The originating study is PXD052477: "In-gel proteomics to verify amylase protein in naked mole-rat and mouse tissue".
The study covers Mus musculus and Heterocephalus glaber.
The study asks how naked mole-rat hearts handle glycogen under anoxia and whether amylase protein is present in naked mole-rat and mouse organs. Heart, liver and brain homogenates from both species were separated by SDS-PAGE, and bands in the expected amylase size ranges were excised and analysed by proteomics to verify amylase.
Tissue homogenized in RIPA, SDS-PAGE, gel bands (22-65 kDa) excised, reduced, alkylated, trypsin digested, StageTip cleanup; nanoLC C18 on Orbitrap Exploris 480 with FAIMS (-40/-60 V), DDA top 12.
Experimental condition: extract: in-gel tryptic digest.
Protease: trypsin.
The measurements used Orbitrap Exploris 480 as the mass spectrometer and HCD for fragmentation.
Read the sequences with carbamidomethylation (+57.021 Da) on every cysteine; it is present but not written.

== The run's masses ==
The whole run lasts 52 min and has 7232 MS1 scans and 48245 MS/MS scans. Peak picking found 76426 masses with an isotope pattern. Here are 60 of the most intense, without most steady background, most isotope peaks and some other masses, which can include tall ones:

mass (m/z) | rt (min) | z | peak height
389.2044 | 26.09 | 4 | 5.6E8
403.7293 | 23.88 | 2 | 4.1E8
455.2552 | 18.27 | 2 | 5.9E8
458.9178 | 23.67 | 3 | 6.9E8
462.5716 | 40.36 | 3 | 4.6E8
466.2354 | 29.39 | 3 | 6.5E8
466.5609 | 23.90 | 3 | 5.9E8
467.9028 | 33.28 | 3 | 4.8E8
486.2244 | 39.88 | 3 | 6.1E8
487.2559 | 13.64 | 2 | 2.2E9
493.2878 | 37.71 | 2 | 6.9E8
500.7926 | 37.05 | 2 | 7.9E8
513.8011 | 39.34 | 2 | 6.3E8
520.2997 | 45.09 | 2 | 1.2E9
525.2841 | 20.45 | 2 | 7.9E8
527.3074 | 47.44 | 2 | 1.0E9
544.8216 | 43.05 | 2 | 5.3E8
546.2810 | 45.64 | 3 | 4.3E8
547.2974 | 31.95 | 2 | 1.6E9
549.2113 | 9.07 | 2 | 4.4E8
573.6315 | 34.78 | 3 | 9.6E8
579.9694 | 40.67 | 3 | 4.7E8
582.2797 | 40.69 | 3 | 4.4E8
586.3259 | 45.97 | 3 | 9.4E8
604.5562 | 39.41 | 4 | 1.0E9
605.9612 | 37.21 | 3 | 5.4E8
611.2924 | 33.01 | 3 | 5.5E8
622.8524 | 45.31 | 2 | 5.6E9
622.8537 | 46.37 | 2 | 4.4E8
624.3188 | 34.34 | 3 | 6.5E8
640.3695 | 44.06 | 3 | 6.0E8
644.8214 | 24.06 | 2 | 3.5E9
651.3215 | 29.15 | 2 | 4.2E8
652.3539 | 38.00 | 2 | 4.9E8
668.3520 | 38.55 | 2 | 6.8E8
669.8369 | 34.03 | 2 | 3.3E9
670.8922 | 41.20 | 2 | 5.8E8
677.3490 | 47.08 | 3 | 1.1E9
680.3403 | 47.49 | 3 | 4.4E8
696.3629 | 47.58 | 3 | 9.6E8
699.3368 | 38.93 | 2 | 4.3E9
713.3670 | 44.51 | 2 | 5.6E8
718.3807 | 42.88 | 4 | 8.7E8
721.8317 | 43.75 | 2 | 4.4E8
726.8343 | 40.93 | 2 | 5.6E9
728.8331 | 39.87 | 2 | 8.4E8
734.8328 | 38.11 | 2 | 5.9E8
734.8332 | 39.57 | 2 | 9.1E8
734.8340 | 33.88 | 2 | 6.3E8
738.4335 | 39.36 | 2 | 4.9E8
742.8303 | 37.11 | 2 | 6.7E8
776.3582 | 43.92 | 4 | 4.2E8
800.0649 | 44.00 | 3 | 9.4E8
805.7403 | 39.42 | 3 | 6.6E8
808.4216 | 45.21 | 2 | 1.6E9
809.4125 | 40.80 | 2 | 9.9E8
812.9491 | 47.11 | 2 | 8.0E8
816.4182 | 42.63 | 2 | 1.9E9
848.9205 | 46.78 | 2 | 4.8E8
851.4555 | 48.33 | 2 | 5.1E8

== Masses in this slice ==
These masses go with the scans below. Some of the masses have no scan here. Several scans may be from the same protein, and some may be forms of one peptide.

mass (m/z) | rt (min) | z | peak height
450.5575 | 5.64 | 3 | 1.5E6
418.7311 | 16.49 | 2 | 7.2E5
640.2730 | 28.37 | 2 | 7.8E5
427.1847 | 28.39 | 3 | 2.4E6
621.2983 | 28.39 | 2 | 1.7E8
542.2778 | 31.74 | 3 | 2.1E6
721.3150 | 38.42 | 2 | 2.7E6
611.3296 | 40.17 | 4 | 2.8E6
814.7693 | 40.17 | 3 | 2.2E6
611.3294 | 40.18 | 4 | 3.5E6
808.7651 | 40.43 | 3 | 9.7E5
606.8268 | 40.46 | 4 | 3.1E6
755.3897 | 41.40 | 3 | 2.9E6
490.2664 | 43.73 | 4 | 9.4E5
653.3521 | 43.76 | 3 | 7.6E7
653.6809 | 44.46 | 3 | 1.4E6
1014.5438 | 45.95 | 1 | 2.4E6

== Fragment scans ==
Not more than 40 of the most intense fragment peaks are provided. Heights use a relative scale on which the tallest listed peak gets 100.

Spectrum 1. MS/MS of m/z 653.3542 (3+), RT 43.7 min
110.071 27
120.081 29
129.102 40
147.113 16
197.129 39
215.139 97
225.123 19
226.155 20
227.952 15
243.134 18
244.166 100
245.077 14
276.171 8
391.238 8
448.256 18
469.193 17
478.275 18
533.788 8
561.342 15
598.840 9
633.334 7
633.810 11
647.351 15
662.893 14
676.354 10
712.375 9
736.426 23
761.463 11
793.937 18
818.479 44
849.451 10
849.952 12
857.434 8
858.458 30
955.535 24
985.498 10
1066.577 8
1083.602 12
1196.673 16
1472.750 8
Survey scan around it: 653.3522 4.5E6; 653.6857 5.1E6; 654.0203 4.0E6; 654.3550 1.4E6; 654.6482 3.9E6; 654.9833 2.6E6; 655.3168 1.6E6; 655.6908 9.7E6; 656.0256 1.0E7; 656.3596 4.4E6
Labelled peaks: 147.11 (y1 +K), 244.17 (y2 +P), 391.24 (y3 +F), 448.26 (y4 +G), 561.34 (y5 +L), 761.46 (y7 +SI), 818.48 (y8 +G), 955.54 (y9 +H), 478.28 (y9^2), 1083.60 (y10 +Q), 1196.67 (y11 +L), 598.84 (y11^2), 662.89 (y12^2 +K), 736.43 (y13^2 +F), 793.94 (y14^2 +D), 858.46 (y15^2 +E), 243.13 (b2 +EL), 129.10 (y1-H2O), 226.16 (y2-H2O), 1066.58 (y10-NH3), 533.79 (y10-NH3^2), 849.45 (y15-H2O^2), 849.95 (y15-NH3^2), 225.12 (b2-H2O), 469.19 (b4-H2O), 857.43 (b7-H2O), 985.50 (b8-H2O), 633.81 (b11-H2O^2), 215.14 (a2), 647.35 (parent-H2O^3), 245.08 (ED internal), 276.17 (FK internal), 110.07 (imm(H)), 120.08 (imm(F))
Possible peptides:
- ELEDFKLQHGSILGFPK (prob. 0.99)

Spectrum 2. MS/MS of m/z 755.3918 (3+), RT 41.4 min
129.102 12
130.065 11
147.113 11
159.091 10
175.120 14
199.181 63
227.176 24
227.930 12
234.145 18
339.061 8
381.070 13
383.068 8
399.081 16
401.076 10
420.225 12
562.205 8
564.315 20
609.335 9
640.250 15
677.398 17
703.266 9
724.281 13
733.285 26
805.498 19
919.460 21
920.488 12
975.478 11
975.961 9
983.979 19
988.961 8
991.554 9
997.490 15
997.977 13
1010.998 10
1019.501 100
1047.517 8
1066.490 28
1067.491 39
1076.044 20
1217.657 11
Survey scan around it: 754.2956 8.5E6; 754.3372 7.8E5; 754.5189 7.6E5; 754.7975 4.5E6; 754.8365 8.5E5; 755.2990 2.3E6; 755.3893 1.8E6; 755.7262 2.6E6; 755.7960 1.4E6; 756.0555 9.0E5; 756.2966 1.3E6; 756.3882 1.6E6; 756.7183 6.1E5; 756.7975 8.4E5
Labelled peaks: -
Possible peptides: no confident match

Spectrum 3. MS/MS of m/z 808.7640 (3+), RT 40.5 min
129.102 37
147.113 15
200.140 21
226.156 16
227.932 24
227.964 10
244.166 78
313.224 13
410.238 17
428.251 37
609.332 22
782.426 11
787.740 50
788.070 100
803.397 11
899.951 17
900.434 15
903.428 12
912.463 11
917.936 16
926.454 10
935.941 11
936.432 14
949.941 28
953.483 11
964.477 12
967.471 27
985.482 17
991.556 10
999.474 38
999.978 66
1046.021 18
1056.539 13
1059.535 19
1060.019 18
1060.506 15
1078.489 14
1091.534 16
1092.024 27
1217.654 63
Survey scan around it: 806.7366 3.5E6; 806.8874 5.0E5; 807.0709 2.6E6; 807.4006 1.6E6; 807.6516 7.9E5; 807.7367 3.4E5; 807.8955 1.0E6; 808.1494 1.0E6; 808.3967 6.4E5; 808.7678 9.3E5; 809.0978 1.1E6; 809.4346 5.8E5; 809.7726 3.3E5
Labelled peaks: 991.56 (y8), 1217.65 (y10 +PE), 609.33 (y10^2), 899.95 (y17^2), 964.48 (y18^2 +E), 999.98 (y19^2 +A), 1056.54 (y20^2 +I), 200.14 (b2 +AK), 313.22 (b3 +I), 428.25 (ADKI internal)
Possible peptides:
- AKIIAEGAN(-17.03)GPTTPEADKIFLER (prob. 0.35)
- other (prob. 0.65)

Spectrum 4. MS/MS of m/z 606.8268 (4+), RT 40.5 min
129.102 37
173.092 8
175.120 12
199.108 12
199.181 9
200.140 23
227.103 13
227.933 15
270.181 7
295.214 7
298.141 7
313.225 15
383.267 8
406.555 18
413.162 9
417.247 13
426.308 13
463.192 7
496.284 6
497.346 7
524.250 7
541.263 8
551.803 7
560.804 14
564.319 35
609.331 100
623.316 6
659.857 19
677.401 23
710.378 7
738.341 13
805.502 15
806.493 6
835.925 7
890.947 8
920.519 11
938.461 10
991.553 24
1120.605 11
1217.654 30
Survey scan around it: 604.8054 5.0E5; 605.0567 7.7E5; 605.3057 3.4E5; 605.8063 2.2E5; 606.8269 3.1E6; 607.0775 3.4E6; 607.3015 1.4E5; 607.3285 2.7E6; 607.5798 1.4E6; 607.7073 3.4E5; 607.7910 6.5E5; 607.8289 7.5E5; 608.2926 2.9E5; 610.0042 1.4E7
Labelled peaks: 175.12 (y1 +R), 417.25 (y3 +LE), 564.32 (y4 +F), 677.40 (y5 +I), 805.50 (y6 +K), 920.52 (y7 +D), 991.55 (y8 +A), 496.28 (y8^2), 1120.61 (y9 +E), 560.80 (y9^2), 1217.65 (y10 +P), 609.33 (y10^2), 406.56 (y10^3), 659.86 (y11^2 +T), 710.38 (y12^2 +T), 835.93 (y15^2 +N(-17.03)GP), 200.14 (b2 +AK), 313.23 (b3 +I), 426.31 (b4 +I), 497.35 (b5 +A), 551.80 (y9-H2O^2), 890.95 (y17-H2O^2), 295.21 (b3-H2O), 199.11 (PT internal), 227.10 (PE internal), 298.14 (PEA internal), 541.26 (PEADK internal)
Possible peptides:
- AKIIAEGAN(-17.03)GPTTPEADKIFLER (prob. 0.70)
- other (prob. 0.30)

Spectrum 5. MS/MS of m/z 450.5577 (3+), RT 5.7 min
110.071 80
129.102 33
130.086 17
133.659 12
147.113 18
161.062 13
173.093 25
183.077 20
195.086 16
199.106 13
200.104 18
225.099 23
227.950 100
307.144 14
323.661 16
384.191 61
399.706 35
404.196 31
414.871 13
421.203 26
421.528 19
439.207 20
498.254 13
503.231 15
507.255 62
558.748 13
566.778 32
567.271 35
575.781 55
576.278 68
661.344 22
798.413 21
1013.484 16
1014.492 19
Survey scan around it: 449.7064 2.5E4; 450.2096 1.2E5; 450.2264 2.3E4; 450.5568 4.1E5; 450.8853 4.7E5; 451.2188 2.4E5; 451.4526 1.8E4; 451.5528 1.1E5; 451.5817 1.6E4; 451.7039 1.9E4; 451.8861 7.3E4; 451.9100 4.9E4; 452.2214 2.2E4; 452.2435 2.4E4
Labelled peaks: 147.11 (y1 +K), 307.14 (y2 +C), 404.20 (y3 +P), 661.34 (y5 +RT), 798.41 (y6 +H), 399.71 (y6^2), 1013.48 (y8 +SQ), 507.26 (y8^2), 575.78 (y9^2 +H), 384.19 (y9^3), 200.10 (b2 +AQ), 129.10 (y1-H2O), 130.09 (y1-NH3), 498.25 (y8-H2O^2), 566.78 (y9-H2O^2), 567.27 (y9-NH3^2), 183.08 (b2-NH3), 199.11 (TP internal), 225.10 (HS internal), 110.07 (imm(H)), 576.28 (y9^2 iso1), 1014.49 (y8 iso1)
Possible peptides:
- AQHSQHRTPCK (prob. 0.99)

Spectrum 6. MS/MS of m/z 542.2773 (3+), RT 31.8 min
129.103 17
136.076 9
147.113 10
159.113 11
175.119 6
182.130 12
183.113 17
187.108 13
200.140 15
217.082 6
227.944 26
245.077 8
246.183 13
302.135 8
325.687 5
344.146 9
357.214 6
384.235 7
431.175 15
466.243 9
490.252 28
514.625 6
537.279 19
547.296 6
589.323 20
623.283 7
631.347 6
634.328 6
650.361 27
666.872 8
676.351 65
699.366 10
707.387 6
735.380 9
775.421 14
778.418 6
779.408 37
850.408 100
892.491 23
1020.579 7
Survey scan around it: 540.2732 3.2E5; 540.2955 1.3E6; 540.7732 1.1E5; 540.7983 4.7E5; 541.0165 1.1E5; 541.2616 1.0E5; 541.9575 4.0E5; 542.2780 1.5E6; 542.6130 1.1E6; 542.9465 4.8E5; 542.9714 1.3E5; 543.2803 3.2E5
Labelled peaks: 147.11 (y1 +K), 246.18 (y2 +V), 490.25 (y4 +DE), 589.32 (y5 +V), 676.35 (y6 +S), 775.42 (y7 +V), 384.24 (b4), 547.30 (b5 +Y), 634.33 (b6 +S), 735.38 (b7 +T), 850.41 (b8 +D), 129.10 (y1-H2O), 357.21 (y3-H2O), 200.14 (a3), 707.39 (a7), 159.11 (VS-CO internal), 187.11 (VS internal), 217.08 (TD internal), 245.08 (DE internal), 302.14 (DVS internal), 344.15 (VDE internal), 431.18 (SVDE internal), 136.08 (imm(Y))
Possible peptides:
- GGIRYSTDVSVDEVK (prob. 0.99)

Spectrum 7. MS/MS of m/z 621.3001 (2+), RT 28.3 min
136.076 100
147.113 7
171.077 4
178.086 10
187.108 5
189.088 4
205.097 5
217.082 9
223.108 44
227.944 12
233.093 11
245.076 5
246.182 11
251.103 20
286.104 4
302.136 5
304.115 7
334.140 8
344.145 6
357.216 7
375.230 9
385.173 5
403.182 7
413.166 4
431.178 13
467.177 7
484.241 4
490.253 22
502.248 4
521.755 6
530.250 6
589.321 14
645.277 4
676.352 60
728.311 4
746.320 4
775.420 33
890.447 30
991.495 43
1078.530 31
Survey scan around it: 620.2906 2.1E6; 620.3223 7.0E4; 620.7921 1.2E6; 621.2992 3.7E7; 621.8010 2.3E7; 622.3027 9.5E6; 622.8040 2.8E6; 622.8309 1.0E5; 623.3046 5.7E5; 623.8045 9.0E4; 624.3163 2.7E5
Against scan 6, this peptide measures about 383.22 Da lighter. The peaks in common include that scan's y1, y2, y4, y5, y6 and y7. Moved by the same mass: scan 6's b6 to 251.10 (b2 here), b8 to 467.18 (b4 here).
Labelled peaks: 147.11 (y1 +K), 246.18 (y2 +V), 490.25 (y4 +DE), 589.32 (y5 +V), 676.35 (y6 +S), 775.42 (y7 +V), 890.45 (y8 +D), 991.50 (y9 +T), 1078.53 (y10 +S), 251.10 (b2 +YS), 467.18 (b4 +TD), 357.22 (y3-H2O), 233.09 (b2-H2O), 334.14 (b3-H2O), 223.11 (a2), 171.08 (ST-H2O internal), 187.11 (VS internal), 189.09 (ST internal), 217.08 (TD internal), 245.08 (DE internal), 286.10 (STD-H2O internal), 302.14 (DVS internal), 304.12 (STD internal), 344.15 (VDE internal), 403.18 (STDV internal), 431.18 (SVDE internal), 136.08 (imm(Y))
Possible peptides:
- YSTDVSVDEVK (prob. 0.99)

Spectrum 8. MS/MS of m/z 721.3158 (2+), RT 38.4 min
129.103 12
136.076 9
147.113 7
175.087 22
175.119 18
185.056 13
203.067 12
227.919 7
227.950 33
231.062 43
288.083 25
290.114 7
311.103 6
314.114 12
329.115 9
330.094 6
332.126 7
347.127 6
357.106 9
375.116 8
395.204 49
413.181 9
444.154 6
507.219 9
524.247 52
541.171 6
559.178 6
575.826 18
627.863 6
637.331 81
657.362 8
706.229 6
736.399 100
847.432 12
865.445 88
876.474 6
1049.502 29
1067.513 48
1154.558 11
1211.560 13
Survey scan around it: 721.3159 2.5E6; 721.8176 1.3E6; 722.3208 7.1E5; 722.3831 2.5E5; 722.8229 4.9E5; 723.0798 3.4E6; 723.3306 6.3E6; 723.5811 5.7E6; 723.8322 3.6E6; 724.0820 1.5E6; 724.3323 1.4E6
Labelled peaks: 175.12 (y1 +R), 395.20 (y3 +GY), 524.25 (y4 +E), 637.33 (y5 +I), 736.40 (y6 +V), 865.45 (y7 +E), 1067.51 (y8 +W(+15.99)), 1154.56 (y9 +S), 1211.56 (y10 +G), 231.06 (b2 +DD), 288.08 (b3 +G), 375.12 (b4 +S), 706.23 (b6 +W(+15.99)E), 507.22 (y4-NH3), 847.43 (y7-H2O), 1049.50 (y8-H2O), 357.11 (b4-H2O), 559.18 (b5-H2O), 203.07 (a2), 290.11 (SW(+15.99) internal), 314.11 (W(+15.99)E-H2O internal), 332.13 (W(+15.99)E internal), 136.08 (imm(Y))
Possible peptides:
- DDGSW(+15.99)EVIEGYR (prob. 0.90)

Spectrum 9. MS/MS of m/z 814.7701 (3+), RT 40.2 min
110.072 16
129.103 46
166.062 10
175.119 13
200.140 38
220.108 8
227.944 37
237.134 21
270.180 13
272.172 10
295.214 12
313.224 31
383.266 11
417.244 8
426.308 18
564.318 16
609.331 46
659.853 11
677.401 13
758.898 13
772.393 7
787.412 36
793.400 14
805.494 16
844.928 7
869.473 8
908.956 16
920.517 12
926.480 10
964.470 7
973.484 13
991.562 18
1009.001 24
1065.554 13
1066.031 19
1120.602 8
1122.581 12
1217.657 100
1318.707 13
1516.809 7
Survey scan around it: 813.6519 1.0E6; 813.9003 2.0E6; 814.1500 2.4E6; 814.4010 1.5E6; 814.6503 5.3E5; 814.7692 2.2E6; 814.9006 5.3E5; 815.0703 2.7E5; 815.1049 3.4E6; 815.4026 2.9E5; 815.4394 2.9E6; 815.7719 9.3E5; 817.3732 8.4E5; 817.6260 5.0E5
Labelled peaks: 175.12 (y1 +R), 417.24 (y3 +LE), 564.32 (y4 +F), 677.40 (y5 +I), 805.49 (y6 +K), 920.52 (y7 +D), 991.56 (y8 +A), 1120.60 (y9 +E), 1217.66 (y10 +P), 609.33 (y10^2), 1318.71 (y11 +T), 659.85 (y11^2), 1516.81 (y13 +PT), 758.90 (y13^2), 787.41 (y14^2 +G), 844.93 (y15^2 +N(+0.98)), 908.96 (y17^2 +GA), 973.48 (y18^2 +E), 1009.00 (y19^2 +A), 1065.55 (y20^2 +I), 200.14 (b2 +AK), 313.22 (b3 +I), 426.31 (b4 +I), 869.47 (b9), 926.48 (b10 +G), 964.47 (y18-H2O^2), 295.21 (b3-H2O)
Possible peptides:
- AKIIAEGAN(+0.98)GPTTPEADKIFLER (prob. 0.99)

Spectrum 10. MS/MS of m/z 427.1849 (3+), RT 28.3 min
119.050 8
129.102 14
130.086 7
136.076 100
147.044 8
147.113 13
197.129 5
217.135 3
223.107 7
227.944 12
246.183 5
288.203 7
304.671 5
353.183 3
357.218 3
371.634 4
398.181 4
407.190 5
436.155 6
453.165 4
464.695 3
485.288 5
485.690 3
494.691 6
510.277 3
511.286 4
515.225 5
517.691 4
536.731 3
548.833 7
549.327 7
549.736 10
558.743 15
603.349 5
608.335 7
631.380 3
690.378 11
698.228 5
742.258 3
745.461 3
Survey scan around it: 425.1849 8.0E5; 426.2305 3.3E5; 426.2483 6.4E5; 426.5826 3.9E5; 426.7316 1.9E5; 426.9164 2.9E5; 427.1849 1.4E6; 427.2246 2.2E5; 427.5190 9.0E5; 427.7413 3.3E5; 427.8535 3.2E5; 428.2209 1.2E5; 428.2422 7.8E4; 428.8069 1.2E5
Labelled peaks: 147.11 (y1 +K), 246.18 (y2 +V), 407.19 (y7^2), 515.23 (y9^2 +TD), 558.74 (y10^2 +S), 129.10 (y1-H2O), 130.09 (y1-NH3), 357.22 (y3-H2O), 398.18 (y7-H2O^2), 549.74 (y10-H2O^2), 223.11 (a2), 136.08 (imm(Y))
Possible peptides:
- YSTDVSVDEVK, carrying a calcium ion in place of two protons (+37.947 Da) at an undetermined site (prob. 0.90)

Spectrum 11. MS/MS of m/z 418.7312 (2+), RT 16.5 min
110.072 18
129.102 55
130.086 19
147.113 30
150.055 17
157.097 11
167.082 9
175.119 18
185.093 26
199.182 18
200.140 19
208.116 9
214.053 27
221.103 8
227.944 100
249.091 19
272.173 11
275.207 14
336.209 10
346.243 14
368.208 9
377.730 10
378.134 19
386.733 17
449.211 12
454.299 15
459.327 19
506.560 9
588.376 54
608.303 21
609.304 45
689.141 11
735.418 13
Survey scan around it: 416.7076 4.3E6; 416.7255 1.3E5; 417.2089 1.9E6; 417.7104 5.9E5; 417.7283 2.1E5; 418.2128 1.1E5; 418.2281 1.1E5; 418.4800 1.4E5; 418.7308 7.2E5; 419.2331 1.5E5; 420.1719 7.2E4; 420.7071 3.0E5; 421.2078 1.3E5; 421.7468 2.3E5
Labelled peaks: 147.11 (y1 +K), 275.21 (y2 +K), 346.24 (y3 +A), 459.33 (y4 +L), 588.38 (y5 +E), 735.42 (y6 +M(+15.99)), 368.21 (y6^2), 249.09 (b2 +TM(+15.99)), 378.13 (b3 +E), 129.10 (y1-H2O), 130.09 (y1-NH3), 336.21 (y6-CH4SO^2), 185.09 (b2-CH4SO), 386.73 (parent-CH4SO^2)
Possible peptides:
- TM(+15.99)ELAKK (prob. 0.99)

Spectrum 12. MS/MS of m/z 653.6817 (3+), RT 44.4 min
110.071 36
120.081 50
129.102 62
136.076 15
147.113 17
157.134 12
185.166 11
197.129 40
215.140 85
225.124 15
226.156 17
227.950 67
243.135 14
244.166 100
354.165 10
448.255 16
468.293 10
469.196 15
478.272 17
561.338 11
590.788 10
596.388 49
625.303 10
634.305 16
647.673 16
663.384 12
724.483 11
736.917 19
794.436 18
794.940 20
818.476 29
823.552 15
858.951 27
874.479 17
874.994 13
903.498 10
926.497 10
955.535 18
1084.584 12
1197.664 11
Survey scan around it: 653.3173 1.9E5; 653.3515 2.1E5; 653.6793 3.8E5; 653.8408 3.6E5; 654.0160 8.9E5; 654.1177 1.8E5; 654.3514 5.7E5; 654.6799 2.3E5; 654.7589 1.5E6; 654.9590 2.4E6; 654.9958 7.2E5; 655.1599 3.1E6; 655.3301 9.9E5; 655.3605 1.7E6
Compared with scan 1, the neutral mass is about 0.98 Da heavier. The peaks in common include scan 1's b2, y1, y2, y4, y5, y8, y9 and y9^2. Moved by the same mass, divided by the ion's charge: scan 1's y10 to 1084.58, y11 to 1197.66, y12^2 to 663.38, y13^2 to 736.92, y14^2 to 794.44.
Labelled peaks: 147.11 (y1 +K), 244.17 (y2 +P), 448.26 (y4 +GF), 561.34 (y5 +L), 818.48 (y8 +GSI), 955.54 (y9 +H), 478.27 (y9^2), 1084.58 (y10 +Q(+0.98)), 1197.66 (y11 +L), 663.38 (y12^2 +K), 736.92 (y13^2 +F), 794.44 (y14^2 +D), 858.95 (y15^2 +E), 243.14 (b2 +EL), 129.10 (y1-H2O), 226.16 (y2-H2O), 225.12 (b2-H2O), 354.17 (b3-H2O), 469.20 (b4-H2O), 590.79 (b10-H2O^2), 634.31 (b11-H2O^2), 215.14 (a2), 647.67 (parent-H2O^3), 110.07 (imm(H)), 120.08 (imm(F)), 794.94 (y14^2 iso1)
Possible peptides:
- ELEDFKLQ(+0.98)HGSILGFPK (prob. 0.99)

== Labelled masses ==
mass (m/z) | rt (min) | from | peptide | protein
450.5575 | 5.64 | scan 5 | AQHSQHRTPCK | Glud1
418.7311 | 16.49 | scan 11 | TM(+15.99)ELAKK | Glud1
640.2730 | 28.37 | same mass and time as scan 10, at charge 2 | YSTDVSVDEVK, carrying a calcium ion in place of two protons (+37.947 Da) at an undetermined site | Glud1
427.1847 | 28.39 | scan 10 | YSTDVSVDEVK, carrying a calcium ion in place of two protons (+37.947 Da) at an undetermined site | Glud1
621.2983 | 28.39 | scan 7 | YSTDVSVDEVK | Glud1
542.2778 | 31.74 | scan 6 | GGIRYSTDVSVDEVK | Glud1
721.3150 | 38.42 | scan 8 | DDGSW(+15.99)EVIEGYR | Glud1
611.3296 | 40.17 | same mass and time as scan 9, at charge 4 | AKIIAEGAN(+0.98)GPTTPEADKIFLER | Glud1
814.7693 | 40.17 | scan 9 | AKIIAEGAN(+0.98)GPTTPEADKIFLER | Glud1
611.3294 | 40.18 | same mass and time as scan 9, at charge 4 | AKIIAEGAN(+0.98)GPTTPEADKIFLER | Glud1
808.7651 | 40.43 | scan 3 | AKIIAEGAN(-17.03)GPTTPEADKIFLER (only a guess) | Glud1, if the peptide is right
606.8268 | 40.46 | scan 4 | AKIIAEGAN(-17.03)GPTTPEADKIFLER (uncertain) | Glud1, if the peptide is right
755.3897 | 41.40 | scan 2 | unlabelled | -
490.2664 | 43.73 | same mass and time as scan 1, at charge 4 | ELEDFKLQHGSILGFPK | Glud1
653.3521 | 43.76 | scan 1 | ELEDFKLQHGSILGFPK | Glud1
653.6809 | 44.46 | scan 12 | ELEDFKLQ(+0.98)HGSILGFPK | Glud1
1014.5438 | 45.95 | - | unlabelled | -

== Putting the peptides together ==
- Scans 1, 5, 6, 7, 8, 9, 10, 11 and 12: 7 peptides of Glutamate dehydrogenase 1, mitochondrial (Glud1, P26443, Mus musculus). These scans cover residues 125-162, 206-212, 347-363 and 398-420 of its 558 residues. Scans 3 and 4 may belong here too.